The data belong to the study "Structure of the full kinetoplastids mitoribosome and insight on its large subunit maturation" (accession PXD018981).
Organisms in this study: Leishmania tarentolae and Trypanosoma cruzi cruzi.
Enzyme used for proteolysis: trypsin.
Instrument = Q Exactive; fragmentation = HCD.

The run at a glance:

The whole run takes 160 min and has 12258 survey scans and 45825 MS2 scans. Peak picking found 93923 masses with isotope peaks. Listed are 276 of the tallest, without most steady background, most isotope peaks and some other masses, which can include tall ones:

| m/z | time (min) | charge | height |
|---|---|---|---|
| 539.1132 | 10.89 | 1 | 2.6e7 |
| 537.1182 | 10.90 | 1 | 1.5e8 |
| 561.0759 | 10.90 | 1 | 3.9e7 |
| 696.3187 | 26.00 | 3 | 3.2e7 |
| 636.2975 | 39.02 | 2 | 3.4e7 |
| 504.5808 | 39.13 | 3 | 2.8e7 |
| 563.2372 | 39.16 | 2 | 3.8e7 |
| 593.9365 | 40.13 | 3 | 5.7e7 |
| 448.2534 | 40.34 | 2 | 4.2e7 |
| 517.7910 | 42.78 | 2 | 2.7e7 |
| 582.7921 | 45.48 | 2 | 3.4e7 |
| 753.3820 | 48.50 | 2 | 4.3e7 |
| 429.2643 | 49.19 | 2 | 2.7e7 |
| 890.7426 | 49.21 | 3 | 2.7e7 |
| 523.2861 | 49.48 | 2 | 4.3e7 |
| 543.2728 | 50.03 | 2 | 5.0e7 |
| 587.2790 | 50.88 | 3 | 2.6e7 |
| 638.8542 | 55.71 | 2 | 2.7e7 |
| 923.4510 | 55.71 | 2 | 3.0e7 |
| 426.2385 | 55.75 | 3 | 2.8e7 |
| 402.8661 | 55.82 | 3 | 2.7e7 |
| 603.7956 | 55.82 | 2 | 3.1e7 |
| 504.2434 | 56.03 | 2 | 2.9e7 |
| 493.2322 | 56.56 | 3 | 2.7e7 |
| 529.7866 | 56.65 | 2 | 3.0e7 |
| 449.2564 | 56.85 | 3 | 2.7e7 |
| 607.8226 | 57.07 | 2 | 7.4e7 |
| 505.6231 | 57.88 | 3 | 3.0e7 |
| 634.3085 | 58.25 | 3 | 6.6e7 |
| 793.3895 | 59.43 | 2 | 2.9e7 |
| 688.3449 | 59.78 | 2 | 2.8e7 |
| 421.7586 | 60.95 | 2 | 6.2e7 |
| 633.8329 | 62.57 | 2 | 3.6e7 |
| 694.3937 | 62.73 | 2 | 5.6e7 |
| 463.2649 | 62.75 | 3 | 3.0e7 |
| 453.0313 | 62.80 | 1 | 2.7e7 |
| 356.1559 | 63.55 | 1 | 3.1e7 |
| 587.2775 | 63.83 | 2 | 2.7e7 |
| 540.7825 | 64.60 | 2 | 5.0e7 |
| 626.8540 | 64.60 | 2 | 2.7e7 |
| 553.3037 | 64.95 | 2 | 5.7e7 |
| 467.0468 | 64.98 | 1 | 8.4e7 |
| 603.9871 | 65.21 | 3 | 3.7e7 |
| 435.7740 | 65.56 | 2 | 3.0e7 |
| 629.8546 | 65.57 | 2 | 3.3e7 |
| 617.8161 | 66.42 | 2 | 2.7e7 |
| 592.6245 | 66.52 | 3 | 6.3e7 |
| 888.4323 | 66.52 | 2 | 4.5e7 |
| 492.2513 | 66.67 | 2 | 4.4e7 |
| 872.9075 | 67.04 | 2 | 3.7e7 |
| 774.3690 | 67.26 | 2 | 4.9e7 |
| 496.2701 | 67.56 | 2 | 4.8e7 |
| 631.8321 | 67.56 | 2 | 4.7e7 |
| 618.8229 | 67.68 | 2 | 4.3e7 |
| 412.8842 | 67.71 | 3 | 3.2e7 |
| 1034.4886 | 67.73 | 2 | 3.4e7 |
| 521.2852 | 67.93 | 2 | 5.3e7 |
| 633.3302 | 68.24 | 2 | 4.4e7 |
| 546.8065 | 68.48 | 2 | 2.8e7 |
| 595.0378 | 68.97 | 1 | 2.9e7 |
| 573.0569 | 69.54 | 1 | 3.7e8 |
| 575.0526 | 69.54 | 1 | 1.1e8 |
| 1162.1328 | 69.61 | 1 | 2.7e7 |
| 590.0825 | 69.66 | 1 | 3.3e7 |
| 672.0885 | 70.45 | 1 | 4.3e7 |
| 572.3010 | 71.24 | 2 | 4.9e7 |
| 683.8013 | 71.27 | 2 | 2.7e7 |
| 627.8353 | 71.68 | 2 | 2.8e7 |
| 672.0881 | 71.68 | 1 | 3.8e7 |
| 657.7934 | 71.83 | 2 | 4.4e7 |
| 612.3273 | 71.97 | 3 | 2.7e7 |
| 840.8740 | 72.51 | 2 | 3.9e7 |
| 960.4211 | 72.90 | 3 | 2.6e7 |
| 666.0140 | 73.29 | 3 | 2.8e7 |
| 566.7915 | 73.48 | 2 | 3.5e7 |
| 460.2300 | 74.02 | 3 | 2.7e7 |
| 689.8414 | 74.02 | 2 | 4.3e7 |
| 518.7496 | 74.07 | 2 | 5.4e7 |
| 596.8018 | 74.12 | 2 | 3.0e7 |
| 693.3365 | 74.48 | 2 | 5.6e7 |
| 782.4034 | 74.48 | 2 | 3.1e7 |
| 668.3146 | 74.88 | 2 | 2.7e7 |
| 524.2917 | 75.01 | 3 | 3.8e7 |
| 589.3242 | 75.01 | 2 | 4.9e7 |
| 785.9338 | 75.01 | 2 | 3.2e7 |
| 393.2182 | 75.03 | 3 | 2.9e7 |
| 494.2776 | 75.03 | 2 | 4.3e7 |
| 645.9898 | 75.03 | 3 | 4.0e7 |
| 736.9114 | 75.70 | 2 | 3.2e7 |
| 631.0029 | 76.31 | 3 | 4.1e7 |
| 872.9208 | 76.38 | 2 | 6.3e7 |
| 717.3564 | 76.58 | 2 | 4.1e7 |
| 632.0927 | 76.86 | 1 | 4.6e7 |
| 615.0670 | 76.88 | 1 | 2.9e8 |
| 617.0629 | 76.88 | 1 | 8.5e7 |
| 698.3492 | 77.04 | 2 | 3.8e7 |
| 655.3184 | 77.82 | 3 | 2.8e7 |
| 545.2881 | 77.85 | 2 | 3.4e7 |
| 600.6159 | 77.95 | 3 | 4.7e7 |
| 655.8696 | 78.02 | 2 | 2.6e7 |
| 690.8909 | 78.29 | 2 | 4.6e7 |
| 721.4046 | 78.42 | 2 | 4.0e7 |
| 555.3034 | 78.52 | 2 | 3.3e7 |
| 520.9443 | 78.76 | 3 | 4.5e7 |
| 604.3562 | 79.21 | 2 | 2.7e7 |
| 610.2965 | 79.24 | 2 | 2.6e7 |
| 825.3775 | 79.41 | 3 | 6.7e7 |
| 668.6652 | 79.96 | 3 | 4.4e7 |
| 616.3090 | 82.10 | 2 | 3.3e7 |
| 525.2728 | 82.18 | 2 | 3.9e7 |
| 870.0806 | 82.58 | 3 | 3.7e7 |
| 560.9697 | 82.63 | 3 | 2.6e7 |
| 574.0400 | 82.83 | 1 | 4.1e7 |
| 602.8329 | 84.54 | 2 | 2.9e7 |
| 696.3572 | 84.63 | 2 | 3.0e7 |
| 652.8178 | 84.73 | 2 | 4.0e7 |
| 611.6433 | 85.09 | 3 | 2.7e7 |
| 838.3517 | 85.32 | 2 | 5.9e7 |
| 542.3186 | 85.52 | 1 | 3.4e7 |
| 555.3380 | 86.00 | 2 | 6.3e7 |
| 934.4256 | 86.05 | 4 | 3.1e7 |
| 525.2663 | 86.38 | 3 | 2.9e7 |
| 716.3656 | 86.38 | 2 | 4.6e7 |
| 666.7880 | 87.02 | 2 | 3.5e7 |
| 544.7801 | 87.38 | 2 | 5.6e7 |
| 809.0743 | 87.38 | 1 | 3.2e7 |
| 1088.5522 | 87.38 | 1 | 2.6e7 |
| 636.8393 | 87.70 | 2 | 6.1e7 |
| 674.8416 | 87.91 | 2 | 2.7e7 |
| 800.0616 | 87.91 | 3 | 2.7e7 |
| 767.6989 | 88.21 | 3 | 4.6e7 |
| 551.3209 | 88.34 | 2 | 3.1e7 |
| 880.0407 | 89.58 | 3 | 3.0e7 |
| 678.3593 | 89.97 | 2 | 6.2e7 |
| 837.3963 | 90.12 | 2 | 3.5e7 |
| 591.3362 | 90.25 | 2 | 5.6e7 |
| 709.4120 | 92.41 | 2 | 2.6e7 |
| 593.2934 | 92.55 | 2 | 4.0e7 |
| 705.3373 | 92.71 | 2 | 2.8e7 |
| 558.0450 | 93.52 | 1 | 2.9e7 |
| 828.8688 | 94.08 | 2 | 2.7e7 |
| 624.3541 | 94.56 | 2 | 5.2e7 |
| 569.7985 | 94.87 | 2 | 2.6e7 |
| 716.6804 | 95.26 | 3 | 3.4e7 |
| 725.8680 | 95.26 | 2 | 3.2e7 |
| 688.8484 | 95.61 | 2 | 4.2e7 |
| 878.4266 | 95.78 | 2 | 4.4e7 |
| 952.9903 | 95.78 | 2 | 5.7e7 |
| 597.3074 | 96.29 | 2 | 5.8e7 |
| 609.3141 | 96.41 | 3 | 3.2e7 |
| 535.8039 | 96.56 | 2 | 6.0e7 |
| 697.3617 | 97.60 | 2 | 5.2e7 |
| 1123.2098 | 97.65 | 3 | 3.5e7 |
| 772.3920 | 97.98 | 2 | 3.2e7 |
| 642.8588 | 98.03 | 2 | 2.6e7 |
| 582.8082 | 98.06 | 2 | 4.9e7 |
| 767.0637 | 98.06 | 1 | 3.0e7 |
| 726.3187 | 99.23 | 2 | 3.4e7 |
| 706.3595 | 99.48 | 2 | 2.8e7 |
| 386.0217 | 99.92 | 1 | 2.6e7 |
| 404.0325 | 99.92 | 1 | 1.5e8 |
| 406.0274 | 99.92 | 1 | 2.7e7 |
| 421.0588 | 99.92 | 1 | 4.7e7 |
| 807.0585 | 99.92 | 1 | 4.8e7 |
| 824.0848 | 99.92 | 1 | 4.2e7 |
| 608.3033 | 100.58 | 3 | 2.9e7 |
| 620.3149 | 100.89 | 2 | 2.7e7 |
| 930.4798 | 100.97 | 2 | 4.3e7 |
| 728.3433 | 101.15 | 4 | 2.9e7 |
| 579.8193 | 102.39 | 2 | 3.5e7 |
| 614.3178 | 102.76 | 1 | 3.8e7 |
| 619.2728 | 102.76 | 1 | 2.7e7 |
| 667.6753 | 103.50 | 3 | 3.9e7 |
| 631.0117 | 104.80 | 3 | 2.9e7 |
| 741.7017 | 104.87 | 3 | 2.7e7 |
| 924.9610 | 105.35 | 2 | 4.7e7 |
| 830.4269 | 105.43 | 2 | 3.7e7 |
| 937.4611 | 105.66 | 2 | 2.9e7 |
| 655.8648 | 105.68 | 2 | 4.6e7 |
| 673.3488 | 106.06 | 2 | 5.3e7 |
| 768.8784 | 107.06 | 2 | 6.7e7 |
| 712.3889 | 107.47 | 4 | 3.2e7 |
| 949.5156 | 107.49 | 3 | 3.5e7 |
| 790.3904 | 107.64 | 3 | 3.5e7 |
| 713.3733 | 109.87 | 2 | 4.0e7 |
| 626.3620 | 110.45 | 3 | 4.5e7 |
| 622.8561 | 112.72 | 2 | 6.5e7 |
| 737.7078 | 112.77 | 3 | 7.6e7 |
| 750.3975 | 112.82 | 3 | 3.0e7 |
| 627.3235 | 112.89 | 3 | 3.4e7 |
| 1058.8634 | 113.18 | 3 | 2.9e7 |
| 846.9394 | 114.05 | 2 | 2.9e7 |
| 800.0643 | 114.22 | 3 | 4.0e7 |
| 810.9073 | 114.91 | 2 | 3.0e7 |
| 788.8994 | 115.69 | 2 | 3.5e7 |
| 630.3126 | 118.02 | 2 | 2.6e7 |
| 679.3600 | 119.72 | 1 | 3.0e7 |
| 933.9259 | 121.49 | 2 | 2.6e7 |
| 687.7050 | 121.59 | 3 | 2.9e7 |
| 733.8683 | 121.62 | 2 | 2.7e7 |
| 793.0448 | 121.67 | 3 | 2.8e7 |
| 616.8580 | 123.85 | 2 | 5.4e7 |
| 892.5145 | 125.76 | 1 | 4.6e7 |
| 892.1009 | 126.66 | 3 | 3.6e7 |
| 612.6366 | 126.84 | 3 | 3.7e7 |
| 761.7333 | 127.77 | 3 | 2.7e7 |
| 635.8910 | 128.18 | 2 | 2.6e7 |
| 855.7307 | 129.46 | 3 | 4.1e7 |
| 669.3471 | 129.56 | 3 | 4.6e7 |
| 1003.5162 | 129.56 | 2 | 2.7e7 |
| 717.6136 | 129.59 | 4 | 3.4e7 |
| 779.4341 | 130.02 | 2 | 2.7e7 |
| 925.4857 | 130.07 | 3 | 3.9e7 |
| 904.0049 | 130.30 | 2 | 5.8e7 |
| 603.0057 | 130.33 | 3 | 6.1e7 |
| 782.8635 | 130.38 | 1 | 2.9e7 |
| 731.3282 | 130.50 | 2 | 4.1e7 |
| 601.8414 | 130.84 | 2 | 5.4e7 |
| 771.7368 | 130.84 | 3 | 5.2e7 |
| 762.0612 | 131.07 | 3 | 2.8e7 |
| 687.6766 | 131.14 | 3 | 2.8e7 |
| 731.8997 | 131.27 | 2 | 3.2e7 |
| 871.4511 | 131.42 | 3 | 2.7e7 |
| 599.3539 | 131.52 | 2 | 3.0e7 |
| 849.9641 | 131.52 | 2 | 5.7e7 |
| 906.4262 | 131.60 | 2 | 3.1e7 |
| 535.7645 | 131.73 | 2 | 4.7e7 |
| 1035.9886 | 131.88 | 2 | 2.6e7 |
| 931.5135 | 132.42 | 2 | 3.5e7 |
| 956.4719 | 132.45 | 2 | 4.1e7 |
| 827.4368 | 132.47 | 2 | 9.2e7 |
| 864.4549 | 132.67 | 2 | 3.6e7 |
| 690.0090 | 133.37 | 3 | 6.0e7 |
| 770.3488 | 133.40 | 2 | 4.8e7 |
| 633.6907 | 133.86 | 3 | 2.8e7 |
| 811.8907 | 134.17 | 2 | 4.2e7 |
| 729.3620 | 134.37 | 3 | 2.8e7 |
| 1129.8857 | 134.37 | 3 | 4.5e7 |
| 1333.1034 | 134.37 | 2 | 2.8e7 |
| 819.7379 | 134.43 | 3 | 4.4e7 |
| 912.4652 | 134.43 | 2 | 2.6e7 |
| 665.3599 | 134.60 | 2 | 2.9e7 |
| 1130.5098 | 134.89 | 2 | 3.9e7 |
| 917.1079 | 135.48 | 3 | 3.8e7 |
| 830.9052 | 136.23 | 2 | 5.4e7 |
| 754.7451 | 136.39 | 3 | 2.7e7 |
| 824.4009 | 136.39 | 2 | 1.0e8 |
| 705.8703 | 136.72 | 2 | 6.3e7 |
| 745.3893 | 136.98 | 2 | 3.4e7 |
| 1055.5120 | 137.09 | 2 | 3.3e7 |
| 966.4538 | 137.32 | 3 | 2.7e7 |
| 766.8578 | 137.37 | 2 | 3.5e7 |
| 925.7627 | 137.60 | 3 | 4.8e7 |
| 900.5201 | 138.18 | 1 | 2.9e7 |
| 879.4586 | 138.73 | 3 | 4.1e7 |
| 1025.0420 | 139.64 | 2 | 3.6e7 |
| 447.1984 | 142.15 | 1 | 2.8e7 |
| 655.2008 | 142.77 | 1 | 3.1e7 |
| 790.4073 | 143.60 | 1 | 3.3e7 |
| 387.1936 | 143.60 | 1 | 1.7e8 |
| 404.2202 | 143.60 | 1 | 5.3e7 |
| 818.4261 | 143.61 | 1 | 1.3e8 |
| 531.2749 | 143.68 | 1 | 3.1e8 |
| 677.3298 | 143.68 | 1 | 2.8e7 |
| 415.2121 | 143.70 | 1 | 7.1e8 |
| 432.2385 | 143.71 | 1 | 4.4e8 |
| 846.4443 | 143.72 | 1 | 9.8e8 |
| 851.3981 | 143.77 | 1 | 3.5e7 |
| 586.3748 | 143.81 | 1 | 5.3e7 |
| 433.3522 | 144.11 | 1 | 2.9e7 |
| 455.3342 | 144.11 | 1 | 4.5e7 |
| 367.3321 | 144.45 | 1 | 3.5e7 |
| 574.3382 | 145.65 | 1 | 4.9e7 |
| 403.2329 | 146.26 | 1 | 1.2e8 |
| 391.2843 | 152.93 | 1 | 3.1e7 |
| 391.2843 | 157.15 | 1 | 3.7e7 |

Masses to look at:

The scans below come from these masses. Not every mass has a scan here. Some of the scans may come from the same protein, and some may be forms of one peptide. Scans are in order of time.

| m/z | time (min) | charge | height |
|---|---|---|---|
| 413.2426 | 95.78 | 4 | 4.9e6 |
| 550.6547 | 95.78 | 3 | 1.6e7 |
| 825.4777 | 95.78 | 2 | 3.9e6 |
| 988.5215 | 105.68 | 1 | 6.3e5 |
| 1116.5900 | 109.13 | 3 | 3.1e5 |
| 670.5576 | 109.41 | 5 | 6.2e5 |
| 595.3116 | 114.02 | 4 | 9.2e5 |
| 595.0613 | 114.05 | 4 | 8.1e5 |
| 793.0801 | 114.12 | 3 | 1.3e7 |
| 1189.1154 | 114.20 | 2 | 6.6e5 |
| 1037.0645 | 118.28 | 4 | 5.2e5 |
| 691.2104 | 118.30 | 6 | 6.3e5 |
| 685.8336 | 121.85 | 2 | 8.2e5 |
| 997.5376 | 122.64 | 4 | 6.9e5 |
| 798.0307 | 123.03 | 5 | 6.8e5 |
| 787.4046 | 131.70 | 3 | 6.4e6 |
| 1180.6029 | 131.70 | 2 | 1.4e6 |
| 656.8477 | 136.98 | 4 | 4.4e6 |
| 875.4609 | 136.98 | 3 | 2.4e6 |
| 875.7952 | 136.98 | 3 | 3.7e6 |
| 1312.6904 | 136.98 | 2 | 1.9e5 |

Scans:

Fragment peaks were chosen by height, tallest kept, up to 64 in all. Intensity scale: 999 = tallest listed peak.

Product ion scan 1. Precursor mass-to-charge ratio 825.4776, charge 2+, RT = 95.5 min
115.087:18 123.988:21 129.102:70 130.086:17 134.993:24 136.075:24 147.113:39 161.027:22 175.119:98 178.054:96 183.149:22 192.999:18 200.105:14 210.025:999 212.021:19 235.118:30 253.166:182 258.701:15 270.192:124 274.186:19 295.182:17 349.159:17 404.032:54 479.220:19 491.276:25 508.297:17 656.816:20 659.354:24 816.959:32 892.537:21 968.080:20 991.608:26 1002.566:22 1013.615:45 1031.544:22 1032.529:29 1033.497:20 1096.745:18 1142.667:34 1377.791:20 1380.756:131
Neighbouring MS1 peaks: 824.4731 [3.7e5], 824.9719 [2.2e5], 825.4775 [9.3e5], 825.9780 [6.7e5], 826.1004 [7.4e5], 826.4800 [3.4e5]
Fragment matches: y1 (175.119), y2 (274.186), y4 (508.297), y8 (892.537), y9 (991.608), y12 (1380.756), b2 (270.192), b5 (659.354), b10 (1142.667), y4-NH3 (491.276), b2-NH3 (253.166), precursor-NH3++ (816.959), Imm-Y (136.075)
Call: LRPYEVSLLAPHVR
Confidence: 90%

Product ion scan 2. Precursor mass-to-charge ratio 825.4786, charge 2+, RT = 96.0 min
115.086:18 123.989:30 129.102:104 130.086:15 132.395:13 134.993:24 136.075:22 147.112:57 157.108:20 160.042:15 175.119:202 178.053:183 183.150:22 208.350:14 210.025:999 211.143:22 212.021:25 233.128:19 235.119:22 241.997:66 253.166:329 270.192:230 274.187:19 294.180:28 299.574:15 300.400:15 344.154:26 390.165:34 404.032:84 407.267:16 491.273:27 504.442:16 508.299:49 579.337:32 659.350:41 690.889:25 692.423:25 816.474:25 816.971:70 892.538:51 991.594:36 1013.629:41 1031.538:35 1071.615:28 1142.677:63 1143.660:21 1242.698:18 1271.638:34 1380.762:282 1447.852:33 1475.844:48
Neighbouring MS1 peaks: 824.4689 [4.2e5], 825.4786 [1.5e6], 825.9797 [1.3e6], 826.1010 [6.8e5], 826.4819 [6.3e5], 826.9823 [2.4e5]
The same precursor as scan 1 and at about the same time. The peaks in common include scan 1's b2, b5, y1, y2, y4, y8, y9 and y12.
Fragment matches: y1 (175.119), y2 (274.187), y4 (508.299), y5 (579.337), y6 (692.423), y8 (892.538), y9 (991.594), y12 (1380.762), y12++ (690.889), b2 (270.192), b5 (659.350), b9 (1071.615), b13 (1475.844), y1-H2O (157.108), y4-NH3 (491.273), b2-NH3 (253.166), a13 (1447.852), precursor-H2O++ (816.474), precursor-NH3++ (816.971), internal PH (235.119), internal PYE (390.165), Imm-Y (136.075)
Call: LRPYEVSLLAPHVR
Confidence: 99%

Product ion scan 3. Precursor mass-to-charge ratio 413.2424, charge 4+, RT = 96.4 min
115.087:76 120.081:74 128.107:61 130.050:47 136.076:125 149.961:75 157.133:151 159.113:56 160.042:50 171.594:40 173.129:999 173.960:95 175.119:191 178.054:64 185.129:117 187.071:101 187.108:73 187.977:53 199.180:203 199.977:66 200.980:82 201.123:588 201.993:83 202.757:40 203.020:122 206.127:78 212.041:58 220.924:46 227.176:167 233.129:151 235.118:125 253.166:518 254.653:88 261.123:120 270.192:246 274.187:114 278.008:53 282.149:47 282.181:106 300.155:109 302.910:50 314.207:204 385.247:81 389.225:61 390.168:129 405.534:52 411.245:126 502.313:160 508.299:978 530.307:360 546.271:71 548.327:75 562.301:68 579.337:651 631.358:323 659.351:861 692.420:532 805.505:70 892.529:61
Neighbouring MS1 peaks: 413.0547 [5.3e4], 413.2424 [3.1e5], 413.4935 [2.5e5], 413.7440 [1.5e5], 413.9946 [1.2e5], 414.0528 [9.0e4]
Same neutral mass as scan 1, in a different charge state. Recurring here: that scan's b2, b5, y1, y2, y4 and y8.
Fragment matches: y1 (175.119), y2 (274.187), y3 (411.245), y3++ (206.127), y4 (508.299), y4++ (254.653), y5 (579.337), y6 (692.420), y7 (805.505), y8 (892.529), b2 (270.192), b4 (530.307), b5 (659.351), b2-NH3 (253.166), a4 (502.313), a5 (631.358), internal LA-CO (157.133), internal VS-CO (159.113), internal SL-CO (173.129), internal LA (185.129), internal VS (187.108), internal LL-CO (199.180), internal SL (201.123), internal LL (227.176), internal PY-CO (233.129), internal PH (235.118), internal PY (261.123), internal LAP (282.181), internal SLL (314.207), internal SLLA (385.247), internal PYE (390.168), internal RPYE (546.271), Imm-Y (136.076)
Call: LRPYEVSLLAPHVR
Confidence: 99%

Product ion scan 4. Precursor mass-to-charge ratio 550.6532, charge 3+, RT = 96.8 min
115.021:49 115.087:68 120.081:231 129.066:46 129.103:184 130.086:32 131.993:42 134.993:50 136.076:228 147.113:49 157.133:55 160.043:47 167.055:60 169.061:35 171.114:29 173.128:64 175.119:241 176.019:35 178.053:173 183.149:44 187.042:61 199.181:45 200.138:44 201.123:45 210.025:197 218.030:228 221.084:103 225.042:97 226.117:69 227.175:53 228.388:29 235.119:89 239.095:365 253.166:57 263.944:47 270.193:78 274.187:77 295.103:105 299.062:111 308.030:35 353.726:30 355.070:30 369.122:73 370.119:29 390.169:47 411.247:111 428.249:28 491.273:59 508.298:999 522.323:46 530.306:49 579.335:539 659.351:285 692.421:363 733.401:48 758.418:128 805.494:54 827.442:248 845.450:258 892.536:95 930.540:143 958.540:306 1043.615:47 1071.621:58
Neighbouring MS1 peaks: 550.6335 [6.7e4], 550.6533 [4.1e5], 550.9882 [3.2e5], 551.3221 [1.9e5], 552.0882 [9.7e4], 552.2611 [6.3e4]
Same neutral mass as scan 3, in a different charge state and at about the same time. The peaks in common include scan 3's y1, y2, y3, y4, y5, y6, y7 and y8.
Fragment matches: y1 (175.119), y2 (274.187), y3 (411.247), y4 (508.298), y5 (579.335), y6 (692.421), y7 (805.494), y8 (892.536), b2 (270.193), b4 (530.306), b5 (659.351), b6 (758.418), b7 (845.450), b8 (958.540), b9 (1071.621), y4-NH3 (491.273), b2-NH3 (253.166), b7-H2O (827.442), a8 (930.540), internal SL-CO (173.128), internal LL-CO (199.181), internal SL (201.123), internal LL (227.175), internal PH (235.119), internal PYE (390.169), Imm-Y (136.076)
Call: LRPYEVSLLAPHVR
Confidence: 99%

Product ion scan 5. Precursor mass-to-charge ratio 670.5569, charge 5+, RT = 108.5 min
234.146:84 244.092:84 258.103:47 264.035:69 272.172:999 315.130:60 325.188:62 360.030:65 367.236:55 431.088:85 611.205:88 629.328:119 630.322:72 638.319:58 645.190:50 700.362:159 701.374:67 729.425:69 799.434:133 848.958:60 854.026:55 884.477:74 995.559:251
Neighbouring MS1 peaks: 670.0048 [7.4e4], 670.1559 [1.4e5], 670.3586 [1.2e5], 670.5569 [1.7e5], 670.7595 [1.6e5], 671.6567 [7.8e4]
Fragment matches: y2 (272.172), y5 (629.328), y6 (700.362), y7 (799.434), y9 (995.559), b15++ (848.958), b16++ (884.477), internal AGD (244.092), internal AAGD (315.130), internal GAPV (325.188), internal APVV (367.236)
Call: TALHHQLLRPAVTEEAAGDAAAGAPVVALEDPR picked at isotope +2
Confidence: 60%

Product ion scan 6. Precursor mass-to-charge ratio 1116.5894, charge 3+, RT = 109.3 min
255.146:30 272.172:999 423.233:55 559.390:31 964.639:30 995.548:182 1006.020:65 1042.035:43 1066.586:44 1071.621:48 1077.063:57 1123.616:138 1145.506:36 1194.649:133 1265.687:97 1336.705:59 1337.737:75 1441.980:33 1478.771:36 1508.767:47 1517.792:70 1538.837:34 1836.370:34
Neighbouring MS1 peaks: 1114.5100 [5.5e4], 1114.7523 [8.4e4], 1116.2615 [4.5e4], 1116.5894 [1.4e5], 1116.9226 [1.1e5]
Fragment matches: y2 (272.172), y9 (995.548), y10 (1066.586), y11 (1123.616), y12 (1194.649), y13 (1265.687), y14 (1336.705), y16 (1508.767), b4 (423.233), b19++ (1006.020), b21++ (1077.063), y2-NH3 (255.146)
Call: TALHHQLLRPAVTEEAAGDAAAGAPVVALEDPR picked at isotope +1
Confidence: 90%

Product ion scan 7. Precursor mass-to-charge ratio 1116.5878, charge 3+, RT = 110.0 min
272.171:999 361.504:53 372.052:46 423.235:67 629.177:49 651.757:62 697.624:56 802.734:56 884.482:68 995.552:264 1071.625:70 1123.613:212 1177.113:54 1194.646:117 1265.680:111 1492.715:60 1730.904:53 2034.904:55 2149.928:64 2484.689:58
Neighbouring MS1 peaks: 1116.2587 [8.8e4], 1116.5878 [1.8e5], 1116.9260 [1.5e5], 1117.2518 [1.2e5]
Fragment matches: y2 (272.171), y9 (995.552), y11 (1123.613), y12 (1194.646), y13 (1265.680), b4 (423.235), b16++ (884.482)
Call: TALHHQLLRPAVTEEAAGDAAAGAPVVALEDPR picked at isotope +1
Confidence: 60%

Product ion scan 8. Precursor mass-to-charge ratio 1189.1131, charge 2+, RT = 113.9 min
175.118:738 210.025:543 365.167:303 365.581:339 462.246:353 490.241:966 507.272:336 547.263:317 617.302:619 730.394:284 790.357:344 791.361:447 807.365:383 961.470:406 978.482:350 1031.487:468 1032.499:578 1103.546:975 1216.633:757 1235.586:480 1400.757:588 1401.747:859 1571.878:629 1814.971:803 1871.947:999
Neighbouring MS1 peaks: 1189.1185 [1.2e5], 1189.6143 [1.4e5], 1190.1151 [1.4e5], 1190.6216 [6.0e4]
Fragment matches: y1 (175.118), y5 (617.302), y6 (730.394), y9 (1032.499), y10 (1103.546), y11 (1216.633), y13 (1400.757), b5 (507.272), b9 (807.365), b5-NH3 (490.241), b6-NH3 (547.263), b9-NH3 (790.357), b12-NH3 (1031.487), b20-NH3 (1814.971)
Call: QIGAHGGADAVALIASSQIAQNER
Confidence: 90%

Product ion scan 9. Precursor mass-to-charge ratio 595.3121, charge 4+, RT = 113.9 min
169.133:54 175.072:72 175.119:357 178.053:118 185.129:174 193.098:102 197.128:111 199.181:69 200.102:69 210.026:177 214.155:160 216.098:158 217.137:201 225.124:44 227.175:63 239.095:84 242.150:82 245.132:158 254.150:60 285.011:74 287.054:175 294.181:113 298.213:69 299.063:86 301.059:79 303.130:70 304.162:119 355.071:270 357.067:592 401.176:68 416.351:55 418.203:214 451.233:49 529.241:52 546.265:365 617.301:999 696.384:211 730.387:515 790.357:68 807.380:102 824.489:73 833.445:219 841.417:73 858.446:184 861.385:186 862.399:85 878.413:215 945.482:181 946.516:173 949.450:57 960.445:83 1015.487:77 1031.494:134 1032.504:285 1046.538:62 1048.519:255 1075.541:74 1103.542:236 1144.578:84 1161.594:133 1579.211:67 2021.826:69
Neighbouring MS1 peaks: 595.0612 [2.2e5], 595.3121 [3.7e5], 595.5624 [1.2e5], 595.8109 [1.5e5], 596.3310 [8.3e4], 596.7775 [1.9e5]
Fragment matches: y1 (175.119), y2 (304.162), y3 (418.203), y4 (546.265), y5 (617.301), y6 (730.387), y7 (858.446), y8 (945.482), y9 (1032.504), y10 (1103.542), b2 (242.150), b9 (807.380), b10 (878.413), b12 (1048.519), b13 (1161.594), y3-NH3 (401.176), y4-NH3 (529.241), y7-NH3 (841.417), y9-NH3 (1015.487), b2-NH3 (225.124), b5-H2O++ (245.132), b9-NH3 (790.357), b10-NH3 (861.385), b11-NH3 (960.445), b12-NH3 (1031.494), b13-NH3 (1144.578), a2 (214.155), internal SS (175.072), internal AL (185.129), internal LI-CO (199.181), internal AQ (200.102), internal SQ (216.098), internal LI (227.175), internal ALI (298.213), internal SSQ (303.130)
Call: QIGAHGGADAVALIASSQIAQNER picked at isotope +1
Confidence: 99%

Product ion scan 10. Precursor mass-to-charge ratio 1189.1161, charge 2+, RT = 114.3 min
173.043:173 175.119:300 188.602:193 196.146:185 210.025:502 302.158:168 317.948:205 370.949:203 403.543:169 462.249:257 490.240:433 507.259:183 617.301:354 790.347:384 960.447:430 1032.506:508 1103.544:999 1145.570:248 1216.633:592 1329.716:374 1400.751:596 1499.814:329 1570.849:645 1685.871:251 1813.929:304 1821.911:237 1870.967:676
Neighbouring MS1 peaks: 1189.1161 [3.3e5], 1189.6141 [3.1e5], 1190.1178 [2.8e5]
Same precursor as scan 8 and at about the same time. Shared peaks include scan 8's y1, y5, y9, y10, y11 and y13.
Fragment matches: y1 (175.119), y5 (617.301), y9 (1032.506), y10 (1103.544), y11 (1216.633), y12 (1329.716), y13 (1400.751), y14 (1499.814), y15 (1570.849), y16 (1685.871), y18 (1813.929), y19 (1870.967), b5 (507.259), b5-NH3 (490.240), b9-NH3 (790.347), b11-NH3 (960.447)
Call: QIGAHGGADAVALIASSQIAQNER
Confidence: 99%

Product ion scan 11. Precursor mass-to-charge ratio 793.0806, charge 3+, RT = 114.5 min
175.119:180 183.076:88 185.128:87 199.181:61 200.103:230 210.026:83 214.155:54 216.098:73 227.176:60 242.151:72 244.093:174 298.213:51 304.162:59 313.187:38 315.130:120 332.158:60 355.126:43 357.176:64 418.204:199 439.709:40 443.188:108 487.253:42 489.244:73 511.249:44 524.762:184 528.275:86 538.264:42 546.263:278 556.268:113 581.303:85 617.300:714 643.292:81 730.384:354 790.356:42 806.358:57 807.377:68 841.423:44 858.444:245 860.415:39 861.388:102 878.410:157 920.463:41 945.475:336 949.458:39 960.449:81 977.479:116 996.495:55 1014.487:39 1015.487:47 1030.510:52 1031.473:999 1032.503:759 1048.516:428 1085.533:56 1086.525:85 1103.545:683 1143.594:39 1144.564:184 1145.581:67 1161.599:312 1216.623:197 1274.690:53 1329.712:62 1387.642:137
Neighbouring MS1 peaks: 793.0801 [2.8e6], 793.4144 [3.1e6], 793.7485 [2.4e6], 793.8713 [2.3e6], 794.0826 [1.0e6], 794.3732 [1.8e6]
Same neutral mass as scan 10, at another charge and at about the same time. Shared peaks include that scan's y1, y5, y9, y10, y11 and y12.
Fragment matches: y1 (175.119), y2 (304.162), y3 (418.204), y4 (546.263), y5 (617.300), y6 (730.384), y7 (858.444), y8 (945.475), y9 (1032.503), y10 (1103.545), y11 (1216.623), y12 (1329.712), b2 (242.151), b9 (807.377), b10 (878.410), b10++ (439.709), b11 (977.479), b11++ (489.244), b12 (1048.516), b12++ (524.762), b13 (1161.599), b13++ (581.303), b14 (1274.690), y7-NH3 (841.423), y9-H2O (1014.487), y9-NH3 (1015.487), y10-H2O (1085.533), y10-NH3 (1086.525), b10-NH3 (861.388), b11-NH3 (960.449), b12-H2O (1030.510), b13-H2O (1143.594), b13-NH3 (1144.564), a2 (214.155), internal AL (185.128), internal LI-CO (199.181), internal SQ (216.098), internal LI (227.176), internal NE (244.093), internal ALI (298.213), internal QIA (313.187), internal ADAV (357.176)
Call: QIGAHGGADAVALIASSQIAQNER
Confidence: 99%
Probably co-isolated: AQDQLPQYSFMMK, 2+, precursor 793.87. Ions: b2 (200.103), b3 (315.130), b4 (443.188), b5 (556.268), y5 (643.292), y6 (806.358), b9 (1031.473), y11 (1387.642)

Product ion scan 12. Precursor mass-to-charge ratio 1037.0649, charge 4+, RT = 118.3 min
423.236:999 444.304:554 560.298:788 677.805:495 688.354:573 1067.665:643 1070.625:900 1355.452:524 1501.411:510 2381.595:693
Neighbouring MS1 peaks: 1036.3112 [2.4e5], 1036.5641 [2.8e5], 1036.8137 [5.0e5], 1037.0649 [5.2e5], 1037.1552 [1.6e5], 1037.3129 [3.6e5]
Fragment matches: y3 (444.304), b4 (423.236), b5 (560.298), b6 (688.354), b9 (1070.625)
Call: TALHHQLLRPAVTEEAAGDAAAGAPVVALEDPRLQELRR picked at isotope +3
Confidence: 60%

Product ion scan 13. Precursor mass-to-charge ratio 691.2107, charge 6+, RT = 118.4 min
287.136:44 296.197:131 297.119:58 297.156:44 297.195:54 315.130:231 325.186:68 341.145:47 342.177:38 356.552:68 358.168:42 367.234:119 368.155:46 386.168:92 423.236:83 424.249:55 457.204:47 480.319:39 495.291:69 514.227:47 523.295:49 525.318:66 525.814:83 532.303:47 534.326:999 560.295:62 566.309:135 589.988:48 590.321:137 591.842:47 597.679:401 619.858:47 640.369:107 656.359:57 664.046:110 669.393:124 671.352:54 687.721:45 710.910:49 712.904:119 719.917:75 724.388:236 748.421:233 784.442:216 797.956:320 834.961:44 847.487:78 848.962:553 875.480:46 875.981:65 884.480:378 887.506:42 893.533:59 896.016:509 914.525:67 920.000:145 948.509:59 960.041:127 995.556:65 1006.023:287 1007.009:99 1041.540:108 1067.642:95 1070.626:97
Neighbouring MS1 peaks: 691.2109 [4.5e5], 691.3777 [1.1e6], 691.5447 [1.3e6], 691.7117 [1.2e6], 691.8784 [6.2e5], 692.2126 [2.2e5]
Fragment matches: y8 (1067.642), y8++ (534.326), y8+++ (356.552), y9++ (591.842), y10++ (656.359), y11++ (712.904), y12++ (748.421), y13++ (797.956), y13+++ (532.303), y14++ (847.487), y15++ (896.016), y15+++ (597.679), y17++ (960.041), y17+++ (640.369), y18++ (995.556), y18+++ (664.046), y19+++ (687.721), b4 (423.236), b5 (560.295), b8 (914.525), b9 (1070.626), b11++ (619.858), b12++ (669.393), b13++ (719.917), b14++ (784.442), b14+++ (523.295), b15++ (848.962), b15+++ (566.309), b16++ (884.480), b16+++ (589.988), b17++ (920.000), b18++ (948.509), b19++ (1006.023), b20++ (1041.540), y8-H2O++ (525.318), y8-NH3++ (525.814), y15-NH3++ (887.506), b13-H2O++ (710.910), b16-H2O++ (875.480), internal PVV (296.197), internal AGAP (297.156), internal AAGD (315.130), internal GAPV (325.186), internal APVV (367.234), internal PVVAL (480.319), b16-H2O++ isotope (875.981)
Call: TALHHQLLRPAVTEEAAGDAAAGAPVVALEDPRLQELRR
Confidence: 99%

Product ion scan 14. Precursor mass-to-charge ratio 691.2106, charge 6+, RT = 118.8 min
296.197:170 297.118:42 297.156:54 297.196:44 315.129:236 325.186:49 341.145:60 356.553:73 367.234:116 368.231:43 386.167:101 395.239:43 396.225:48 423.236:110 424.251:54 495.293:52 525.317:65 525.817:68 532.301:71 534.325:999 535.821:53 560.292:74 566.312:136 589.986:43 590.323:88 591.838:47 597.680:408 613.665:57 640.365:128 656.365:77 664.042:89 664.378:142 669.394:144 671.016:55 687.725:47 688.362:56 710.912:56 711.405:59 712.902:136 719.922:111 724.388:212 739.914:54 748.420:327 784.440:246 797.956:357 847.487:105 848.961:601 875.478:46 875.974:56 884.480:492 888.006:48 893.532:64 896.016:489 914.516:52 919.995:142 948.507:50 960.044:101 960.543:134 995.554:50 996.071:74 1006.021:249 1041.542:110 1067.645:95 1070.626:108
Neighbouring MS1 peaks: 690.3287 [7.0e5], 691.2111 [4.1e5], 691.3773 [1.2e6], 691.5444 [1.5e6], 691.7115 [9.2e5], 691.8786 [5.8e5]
The same precursor as scan 13 and at about the same time. Shared peaks include scan 13's y14++, y15++, y15+++, y17++, y17+++, y18++, y18+++ and y19+++.
Fragment matches: y8 (1067.645), y8++ (534.325), y8+++ (356.553), y9++ (591.838), y10++ (656.365), y11++ (712.902), y12++ (748.420), y13++ (797.956), y13+++ (532.301), y14++ (847.487), y15++ (896.016), y15+++ (597.680), y17++ (960.044), y17+++ (640.365), y18++ (995.554), y18+++ (664.042), y19+++ (687.725), y20+++ (711.405), b4 (423.236), b5 (560.292), b8 (914.516), b9 (1070.626), b9++ (535.821), b12++ (669.394), b13++ (719.922), b14++ (784.440), b15++ (848.961), b15+++ (566.312), b16++ (884.480), b16+++ (589.986), b17++ (919.995), b17+++ (613.665), b18++ (948.507), b19++ (1006.021), b19+++ (671.016), b20++ (1041.542), y8-H2O++ (525.317), y8-NH3++ (525.817), y12-NH3++ (739.914), b13-H2O++ (710.912), b16-H2O++ (875.478), b16-NH3++ (875.974), a4 (395.239), internal PVV (296.197), internal AGAP (297.156), internal AAGD (315.129), internal GAPV (325.186), internal APVV (367.234), b16+++ isotope (590.323), y18+++ isotope (664.378), y17++ isotope (960.543)
Call: TALHHQLLRPAVTEEAAGDAAAGAPVVALEDPRLQELRR
Confidence: 99%

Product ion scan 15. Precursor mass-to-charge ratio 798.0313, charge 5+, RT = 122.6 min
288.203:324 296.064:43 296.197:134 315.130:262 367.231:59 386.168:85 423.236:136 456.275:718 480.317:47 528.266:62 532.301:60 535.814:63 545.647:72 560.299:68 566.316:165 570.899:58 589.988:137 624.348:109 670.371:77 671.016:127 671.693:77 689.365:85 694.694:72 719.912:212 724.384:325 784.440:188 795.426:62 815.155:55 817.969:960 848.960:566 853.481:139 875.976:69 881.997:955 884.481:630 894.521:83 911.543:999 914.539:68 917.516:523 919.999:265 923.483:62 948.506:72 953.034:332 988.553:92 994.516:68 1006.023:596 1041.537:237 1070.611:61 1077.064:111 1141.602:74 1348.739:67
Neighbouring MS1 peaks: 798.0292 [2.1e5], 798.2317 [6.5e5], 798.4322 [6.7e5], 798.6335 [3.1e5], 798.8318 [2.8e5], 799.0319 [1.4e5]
Against scan 14, the neutral mass is about 156.10 Da lighter. The peaks in common include that scan's b15+++, b16++, b16+++, b17++, b18++, b19++, b19+++ and b20++. Moved by the same mass, divided by the ion's charge: that scan's y8 to 911.543 (y7 here), y8++ to 456.275 (y7++ here), y12++ to 670.371 (y11++ here), y15++ to 817.969 (y14++ here), y15+++ to 545.647 (y14+++ here).
Fragment matches: y2 (288.203), y7 (911.543), y7++ (456.275), y11++ (670.371), y14++ (817.969), y14+++ (545.647), y15++ (853.481), y16++ (881.997), y17++ (917.516), y18++ (953.034), y19++ (988.553), b4 (423.236), b5 (560.299), b9 (1070.611), b9++ (535.814), b13++ (719.912), b14++ (784.440), b15++ (848.960), b15+++ (566.316), b16++ (884.481), b16+++ (589.988), b17++ (919.999), b18++ (948.506), b19++ (1006.023), b19+++ (671.016), b20++ (1041.537), b20+++ (694.694), b21++ (1077.064), y7-NH3 (894.521), b16-NH3++ (875.976), a5 (532.301), internal PVV (296.197), internal AAGD (315.130), internal PVVAL (480.317), internal PRLQE (624.348)
Call: TALHHQLLRPAVTEEAAGDAAAGAPVVALEDPRLQELR
Confidence: 99%

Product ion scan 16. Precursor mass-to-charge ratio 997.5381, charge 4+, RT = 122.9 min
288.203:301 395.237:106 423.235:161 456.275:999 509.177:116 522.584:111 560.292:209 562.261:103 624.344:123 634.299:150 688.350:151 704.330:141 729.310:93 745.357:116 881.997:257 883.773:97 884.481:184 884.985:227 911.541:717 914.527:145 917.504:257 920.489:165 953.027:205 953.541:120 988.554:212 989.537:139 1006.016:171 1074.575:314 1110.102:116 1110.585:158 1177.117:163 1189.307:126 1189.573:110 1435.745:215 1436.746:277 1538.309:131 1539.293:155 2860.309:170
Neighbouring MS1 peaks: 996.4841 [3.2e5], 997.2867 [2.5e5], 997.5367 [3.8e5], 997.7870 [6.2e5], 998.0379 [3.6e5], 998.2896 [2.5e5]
Fragment matches: y2 (288.203), y7 (911.541), y7++ (456.275), y16++ (881.997), y17++ (917.504), y18++ (953.027), y19++ (988.554), y21++ (1074.575), y22++ (1110.102), y26+++ (883.773), b4 (423.235), b5 (560.292), b6 (688.350), b8 (914.527), b16++ (884.481), b19++ (1006.016), b31++ (1538.309), a4 (395.237), internal PRLQE (624.344), b16++ isotope (884.985)
Call: TALHHQLLRPAVTEEAAGDAAAGAPVVALEDPRLQELR picked at isotope +1
Confidence: 90%

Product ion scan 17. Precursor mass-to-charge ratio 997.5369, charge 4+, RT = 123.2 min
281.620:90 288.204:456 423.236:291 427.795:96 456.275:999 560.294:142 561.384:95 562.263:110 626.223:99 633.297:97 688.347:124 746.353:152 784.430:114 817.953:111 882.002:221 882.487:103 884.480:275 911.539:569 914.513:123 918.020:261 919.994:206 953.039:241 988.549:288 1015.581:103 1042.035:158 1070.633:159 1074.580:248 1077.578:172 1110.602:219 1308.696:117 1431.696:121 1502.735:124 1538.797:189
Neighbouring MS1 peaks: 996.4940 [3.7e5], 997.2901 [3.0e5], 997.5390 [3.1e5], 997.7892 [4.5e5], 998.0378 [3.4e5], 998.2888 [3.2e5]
Fragment matches: y2 (288.204), y7 (911.539), y7++ (456.275), y14++ (817.953), y16++ (882.002), y18++ (953.039), y19++ (988.549), y21++ (1074.580), b4 (423.236), b5 (560.294), b6 (688.347), b8 (914.513), b9 (1070.633), b14++ (784.430), b16++ (884.480), b17++ (919.994)
Call: TALHHQLLRPAVTEEAAGDAAAGAPVVALEDPRLQELR picked at isotope +1
Confidence: 90%

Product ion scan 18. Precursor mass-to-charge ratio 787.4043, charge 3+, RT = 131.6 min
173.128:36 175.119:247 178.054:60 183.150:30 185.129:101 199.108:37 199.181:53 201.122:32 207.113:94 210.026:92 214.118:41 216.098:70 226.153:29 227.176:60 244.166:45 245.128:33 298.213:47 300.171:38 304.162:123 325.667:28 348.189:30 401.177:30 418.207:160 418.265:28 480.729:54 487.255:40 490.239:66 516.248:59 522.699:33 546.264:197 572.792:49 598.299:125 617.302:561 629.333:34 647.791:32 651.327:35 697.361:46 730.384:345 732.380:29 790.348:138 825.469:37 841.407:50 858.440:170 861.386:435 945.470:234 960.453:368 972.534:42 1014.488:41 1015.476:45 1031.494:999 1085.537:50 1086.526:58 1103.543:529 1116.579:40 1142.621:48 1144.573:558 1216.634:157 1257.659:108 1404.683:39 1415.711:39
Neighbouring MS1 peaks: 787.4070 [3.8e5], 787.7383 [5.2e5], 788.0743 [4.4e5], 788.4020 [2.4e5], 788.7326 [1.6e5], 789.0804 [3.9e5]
Compared with scan 8, the neutral mass is about 17.02 Da lighter. Shared peaks include that scan's y1, y5, y6, y10 and y11. Shifted by that mass: that scan's b5 to 490.239, b9 to 790.348.
Fragment matches: y1 (175.119), y2 (304.162), y3 (418.207), y4 (546.264), y5 (617.302), y6 (730.384), y7 (858.440), y8 (945.470), y10 (1103.543), y11 (1216.634), b5 (490.239), b9 (790.348), b10 (861.386), b11 (960.453), b11++ (480.729), b12 (1031.494), b12++ (516.248), b13 (1144.573), b13++ (572.792), b14 (1257.659), b14++ (629.333), b16 (1415.711), y3-NH3 (401.177), y7-NH3 (841.407), y9-H2O (1014.488), y9-NH3 (1015.476), y10-H2O (1085.537), y10-NH3 (1086.526), y23-NH3++ (1116.579), b2-H2O (207.113), internal AL (185.129), internal LI-CO (199.181), internal SQ (216.098), internal LI (227.176), internal ALI (298.213)
Call: [Gln->pyro-Glu]-QIGAHGGADAVALIASSQIAQNER
Confidence: 99%

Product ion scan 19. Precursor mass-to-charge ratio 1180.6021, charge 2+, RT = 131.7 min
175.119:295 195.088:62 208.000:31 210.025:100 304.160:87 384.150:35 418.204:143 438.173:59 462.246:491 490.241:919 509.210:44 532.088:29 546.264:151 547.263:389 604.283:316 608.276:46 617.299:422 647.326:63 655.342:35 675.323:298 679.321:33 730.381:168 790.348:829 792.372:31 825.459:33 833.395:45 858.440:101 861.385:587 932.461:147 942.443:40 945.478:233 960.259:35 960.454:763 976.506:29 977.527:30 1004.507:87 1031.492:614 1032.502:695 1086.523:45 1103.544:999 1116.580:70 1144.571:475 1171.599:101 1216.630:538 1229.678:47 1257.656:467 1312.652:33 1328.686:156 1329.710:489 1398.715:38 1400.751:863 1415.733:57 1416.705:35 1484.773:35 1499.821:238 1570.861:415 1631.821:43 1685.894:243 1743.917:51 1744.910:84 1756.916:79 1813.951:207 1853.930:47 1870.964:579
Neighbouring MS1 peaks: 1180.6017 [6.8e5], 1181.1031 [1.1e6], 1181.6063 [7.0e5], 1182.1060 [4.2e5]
Same neutral mass as scan 18, at another charge and at about the same time. Recurring here: that scan's y3, y4, y5, y6, y7, y8, y10 and y11.
Fragment matches: y1 (175.119), y2 (304.160), y3 (418.204), y4 (546.264), y5 (617.299), y6 (730.381), y7 (858.440), y8 (945.478), y9 (1032.502), y10 (1103.544), y11 (1216.630), y12 (1329.710), y13 (1400.751), y14 (1499.821), y15 (1570.861), y16 (1685.894), y17 (1756.916), y18 (1813.951), y19 (1870.964), y20++ (1004.507), b5 (490.241), b6 (547.263), b7 (604.283), b8 (675.323), b9 (790.348), b10 (861.385), b11 (960.454), b12 (1031.492), b13 (1144.571), b14 (1257.656), b15 (1328.686), b16 (1415.733), b19 (1743.917), y10-NH3 (1086.523), y19-NH3 (1853.930), y23-NH3++ (1116.580), b11-H2O (942.443), b16-NH3 (1398.715), a5 (462.246), a8 (647.326), a10 (833.395), a11 (932.461), precursor-H2O++ (1171.599), internal HG (195.088), b19 isotope (1744.910)
Call: [Gln->pyro-Glu]-QIGAHGGADAVALIASSQIAQNER
Confidence: 99%

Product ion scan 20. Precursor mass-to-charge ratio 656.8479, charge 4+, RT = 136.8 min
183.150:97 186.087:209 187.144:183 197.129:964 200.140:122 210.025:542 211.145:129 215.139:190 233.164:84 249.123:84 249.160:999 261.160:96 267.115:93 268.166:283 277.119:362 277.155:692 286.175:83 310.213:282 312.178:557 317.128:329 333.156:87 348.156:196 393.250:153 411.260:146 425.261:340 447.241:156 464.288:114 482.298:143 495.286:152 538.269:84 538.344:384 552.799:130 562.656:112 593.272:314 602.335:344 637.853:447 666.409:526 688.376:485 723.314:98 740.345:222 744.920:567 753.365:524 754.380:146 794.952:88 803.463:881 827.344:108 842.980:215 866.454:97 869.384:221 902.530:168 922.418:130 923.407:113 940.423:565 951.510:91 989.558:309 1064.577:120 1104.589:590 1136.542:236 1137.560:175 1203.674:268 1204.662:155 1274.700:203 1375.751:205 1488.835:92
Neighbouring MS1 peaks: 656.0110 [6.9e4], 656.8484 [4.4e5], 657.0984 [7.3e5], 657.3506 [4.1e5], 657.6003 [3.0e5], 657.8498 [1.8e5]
Fragment matches: y2 (312.178), y3 (425.261), y4 (538.344), y5 (666.409), y6 (803.463), y7 (902.530), y8 (989.558), y8++ (495.286), y9 (1104.589), y9++ (552.799), y10 (1203.674), y10++ (602.335), y11 (1274.700), y11++ (637.853), y12 (1375.751), y12++ (688.376), y13 (1488.835), y13++ (744.920), y15++ (842.980), b2 (277.155), b5 (593.272), b6 (740.345), b7 (869.384), b8 (940.423), b10 (1136.542), y4-NH3++ (261.160), b6-NH3 (723.314), b8-H2O (922.418), b8-NH3 (923.407), a2 (249.160), internal GQ (186.087), internal LT-CO (187.144), internal PV (197.129), internal LT (215.139), internal FE-CO (249.123), internal APV (268.166), internal FE (277.119), internal LTA (286.175), internal PVL (310.213), internal MGQ (317.128), internal GQF (333.156), internal FEA (348.156), internal PVLT (411.260), internal PVLTA (482.298)
Call: LYMGQFEAPVLTAVDSVHQLIHR
Confidence: 99%

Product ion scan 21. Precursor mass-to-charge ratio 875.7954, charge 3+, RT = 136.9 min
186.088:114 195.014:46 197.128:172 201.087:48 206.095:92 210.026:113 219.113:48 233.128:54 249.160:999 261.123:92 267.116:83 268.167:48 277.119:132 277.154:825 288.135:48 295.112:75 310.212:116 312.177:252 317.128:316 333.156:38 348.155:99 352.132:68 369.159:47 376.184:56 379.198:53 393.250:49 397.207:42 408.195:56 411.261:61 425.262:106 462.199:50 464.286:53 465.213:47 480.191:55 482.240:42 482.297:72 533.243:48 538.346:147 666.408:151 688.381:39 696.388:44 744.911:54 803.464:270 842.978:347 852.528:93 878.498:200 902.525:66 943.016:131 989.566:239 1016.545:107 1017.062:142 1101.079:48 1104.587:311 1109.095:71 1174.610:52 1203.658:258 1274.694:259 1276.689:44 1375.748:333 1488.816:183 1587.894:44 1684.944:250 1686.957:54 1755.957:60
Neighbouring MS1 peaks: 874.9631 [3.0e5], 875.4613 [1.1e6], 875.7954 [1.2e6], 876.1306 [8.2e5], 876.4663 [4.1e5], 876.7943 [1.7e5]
Fragment matches: y2 (312.177), y3 (425.262), y4 (538.346), y5 (666.408), y6 (803.464), y7 (902.525), y8 (989.566), y9 (1104.587), y10 (1203.658), y11 (1274.694), y12 (1375.748), y12++ (688.381), y13 (1488.816), y13++ (744.911), y14 (1587.894), y15 (1684.944), y15++ (842.978), y16++ (878.498), y17++ (943.016), y18++ (1016.545), y20++ (1109.095), y21++ (1174.610), b2 (277.154), b3 (408.195), b4 (465.213), a2 (249.160), internal GQ (186.088), internal PV (197.128), internal EA (201.087), internal YM-CO (267.116), internal APV (268.167), internal FE (277.119), internal YM (295.112), internal PVL (310.212), internal MGQ (317.128), internal GQF (333.156), internal FEA (348.155), internal YMG (352.132), internal EAPV (397.207), internal PVLT (411.261), internal GQFE (462.199), internal YMGQ (480.191), internal PVLTA (482.297)
Call: LYMGQFEAPVLTAVDSVHQLIHR picked at isotope +1
Confidence: 99%

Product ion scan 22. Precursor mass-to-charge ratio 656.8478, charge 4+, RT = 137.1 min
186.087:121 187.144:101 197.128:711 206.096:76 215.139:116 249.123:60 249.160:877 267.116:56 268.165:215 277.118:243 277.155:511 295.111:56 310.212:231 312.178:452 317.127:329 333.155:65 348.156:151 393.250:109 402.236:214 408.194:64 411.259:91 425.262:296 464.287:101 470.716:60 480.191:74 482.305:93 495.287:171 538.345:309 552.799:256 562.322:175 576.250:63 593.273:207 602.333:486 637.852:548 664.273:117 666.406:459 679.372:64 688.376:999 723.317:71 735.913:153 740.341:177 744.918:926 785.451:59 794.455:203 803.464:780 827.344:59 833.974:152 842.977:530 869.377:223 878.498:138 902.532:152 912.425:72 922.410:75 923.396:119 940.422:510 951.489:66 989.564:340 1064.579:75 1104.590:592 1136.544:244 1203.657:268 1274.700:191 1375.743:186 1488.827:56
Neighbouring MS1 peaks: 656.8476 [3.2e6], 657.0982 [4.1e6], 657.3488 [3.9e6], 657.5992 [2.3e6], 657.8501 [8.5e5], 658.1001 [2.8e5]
Same precursor as scan 20 and at about the same time. Shared peaks include that scan's y10++, y11, y11++, y12, y12++, y13, y13++ and y15++.
Fragment matches: y2 (312.178), y3 (425.262), y4 (538.345), y5 (666.406), y6 (803.464), y6++ (402.236), y7 (902.532), y8 (989.564), y8++ (495.287), y9 (1104.590), y9++ (552.799), y10 (1203.657), y10++ (602.333), y11 (1274.700), y11++ (637.852), y12 (1375.743), y12++ (688.376), y13 (1488.827), y13++ (744.918), y14++ (794.455), y15++ (842.977), y15+++ (562.322), y16++ (878.498), b2 (277.155), b3 (408.194), b5 (593.273), b6 (740.341), b8 (940.422), b10 (1136.544), y12-H2O++ (679.372), y13-H2O++ (735.913), y14-H2O++ (785.451), y15-H2O++ (833.974), b5-NH3 (576.250), b6-NH3 (723.317), b8-H2O (922.410), b8-NH3 (923.396), a2 (249.160), a8 (912.425), internal GQ (186.087), internal LT-CO (187.144), internal PV (197.128), internal LT (215.139), internal FE-CO (249.123), internal YM-CO (267.116), internal APV (268.165), internal FE (277.118), internal YM (295.111), internal PVL (310.212), internal MGQ (317.127), internal GQF (333.155), internal FEA (348.156), internal PVLT (411.259), internal YMGQ (480.191)
Call: LYMGQFEAPVLTAVDSVHQLIHR
Confidence: 99%

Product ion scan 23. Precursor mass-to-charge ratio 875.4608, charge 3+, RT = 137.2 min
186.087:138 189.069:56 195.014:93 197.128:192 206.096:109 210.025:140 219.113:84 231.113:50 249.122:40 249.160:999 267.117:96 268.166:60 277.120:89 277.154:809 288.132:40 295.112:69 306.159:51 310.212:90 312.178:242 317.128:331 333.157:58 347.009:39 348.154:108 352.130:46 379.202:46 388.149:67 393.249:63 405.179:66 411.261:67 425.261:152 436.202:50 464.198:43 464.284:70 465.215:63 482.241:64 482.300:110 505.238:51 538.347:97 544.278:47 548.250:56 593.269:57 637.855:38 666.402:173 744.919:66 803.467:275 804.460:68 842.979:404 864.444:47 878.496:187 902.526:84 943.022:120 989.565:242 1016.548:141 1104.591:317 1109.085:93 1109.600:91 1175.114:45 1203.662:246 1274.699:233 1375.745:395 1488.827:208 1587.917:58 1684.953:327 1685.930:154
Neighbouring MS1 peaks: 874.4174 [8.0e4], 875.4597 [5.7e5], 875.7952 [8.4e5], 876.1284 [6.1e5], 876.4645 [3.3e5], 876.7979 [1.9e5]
Same neutral mass as scan 22, at another charge and at about the same time. Recurring here: that scan's y10, y11, y11++, y12, y13, y13++, y15++ and y16++.
Fragment matches: y2 (312.178), y3 (425.261), y4 (538.347), y5 (666.402), y6 (803.467), y7 (902.526), y8 (989.565), y9 (1104.591), y10 (1203.662), y11 (1274.699), y11++ (637.855), y12 (1375.745), y13 (1488.827), y13++ (744.919), y15 (1684.953), y15++ (842.979), y16++ (878.496), y17++ (943.022), y18++ (1016.548), y20++ (1109.085), b2 (277.154), b4 (465.215), b5 (593.269), a2 (249.160), internal GQ (186.087), internal MG (189.069), internal PV (197.128), internal FE-CO (249.122), internal YM-CO (267.117), internal APV (268.166), internal FE (277.120), internal YM (295.112), internal PVL (310.212), internal MGQ (317.128), internal GQF (333.157), internal FEA (348.154), internal YMG (352.130), internal QFE (405.179), internal PVLT (411.261), internal MGQF (464.198), internal PVLTA (482.300)
Call: LYMGQFEAPVLTAVDSVHQLIHR
Confidence: 99%

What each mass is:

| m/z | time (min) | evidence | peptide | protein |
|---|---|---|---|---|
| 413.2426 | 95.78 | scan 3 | LRPYEVSLLAPHVR | Uncharacterized protein (A0A640KHI2) |
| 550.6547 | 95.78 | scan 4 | LRPYEVSLLAPHVR | Uncharacterized protein (A0A640KHI2) |
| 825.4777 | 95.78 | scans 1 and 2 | LRPYEVSLLAPHVR | Uncharacterized protein (A0A640KHI2) |
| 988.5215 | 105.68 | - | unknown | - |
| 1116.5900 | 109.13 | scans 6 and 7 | TALHHQLLRPAVTEEAAGDAAAGAPVVALEDPR picked at isotope +1 | Uncharacterized protein (A0A640KHI2) |
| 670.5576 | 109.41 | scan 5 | TALHHQLLRPAVTEEAAGDAAAGAPVVALEDPR picked at isotope +2 (uncertain) | Uncharacterized protein (A0A640KHI2), if the peptide is right |
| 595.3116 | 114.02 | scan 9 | QIGAHGGADAVALIASSQIAQNER picked at isotope +1 | Uncharacterized protein (A0A640KHI2) |
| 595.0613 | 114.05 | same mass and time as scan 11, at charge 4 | QIGAHGGADAVALIASSQIAQNER | Uncharacterized protein (A0A640KHI2) |
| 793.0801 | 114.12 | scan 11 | QIGAHGGADAVALIASSQIAQNER | Uncharacterized protein (A0A640KHI2) |
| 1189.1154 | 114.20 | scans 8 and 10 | QIGAHGGADAVALIASSQIAQNER | Uncharacterized protein (A0A640KHI2) |
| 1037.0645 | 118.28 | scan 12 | TALHHQLLRPAVTEEAAGDAAAGAPVVALEDPRLQELRR picked at isotope +3 (uncertain) | Uncharacterized protein (A0A640KHI2), if the peptide is right |
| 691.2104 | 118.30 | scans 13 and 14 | TALHHQLLRPAVTEEAAGDAAAGAPVVALEDPRLQELRR | Uncharacterized protein (A0A640KHI2) |
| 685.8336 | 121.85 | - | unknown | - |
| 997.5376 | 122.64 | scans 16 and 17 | TALHHQLLRPAVTEEAAGDAAAGAPVVALEDPRLQELR picked at isotope +1 | Uncharacterized protein (A0A640KHI2) |
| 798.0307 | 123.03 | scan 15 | TALHHQLLRPAVTEEAAGDAAAGAPVVALEDPRLQELR | Uncharacterized protein (A0A640KHI2) |
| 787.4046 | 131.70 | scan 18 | [Gln->pyro-Glu]-QIGAHGGADAVALIASSQIAQNER | Uncharacterized protein (A0A640KHI2) |
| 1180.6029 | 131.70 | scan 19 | [Gln->pyro-Glu]-QIGAHGGADAVALIASSQIAQNER | Uncharacterized protein (A0A640KHI2) |
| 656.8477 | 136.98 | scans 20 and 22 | LYMGQFEAPVLTAVDSVHQLIHR | Uncharacterized protein (A0A640KHI2) |
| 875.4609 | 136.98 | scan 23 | LYMGQFEAPVLTAVDSVHQLIHR | Uncharacterized protein (A0A640KHI2) |
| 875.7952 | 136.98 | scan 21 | LYMGQFEAPVLTAVDSVHQLIHR picked at isotope +1 | Uncharacterized protein (A0A640KHI2) |
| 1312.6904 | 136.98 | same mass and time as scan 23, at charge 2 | LYMGQFEAPVLTAVDSVHQLIHR | Uncharacterized protein (A0A640KHI2) |

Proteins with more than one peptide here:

- Scans 1, 2, 3, 4, 6, 8, 9, 10, 11, 13, 14, 15, 16, 17, 18, 19, 20, 21, 22 and 23: 6 peptides of Uncharacterized protein (LtaPh_1503300, A0A640KHI2). These scans cover residues 358-457 of its 799 residues. Scans 5, 7 and 12 may belong here too.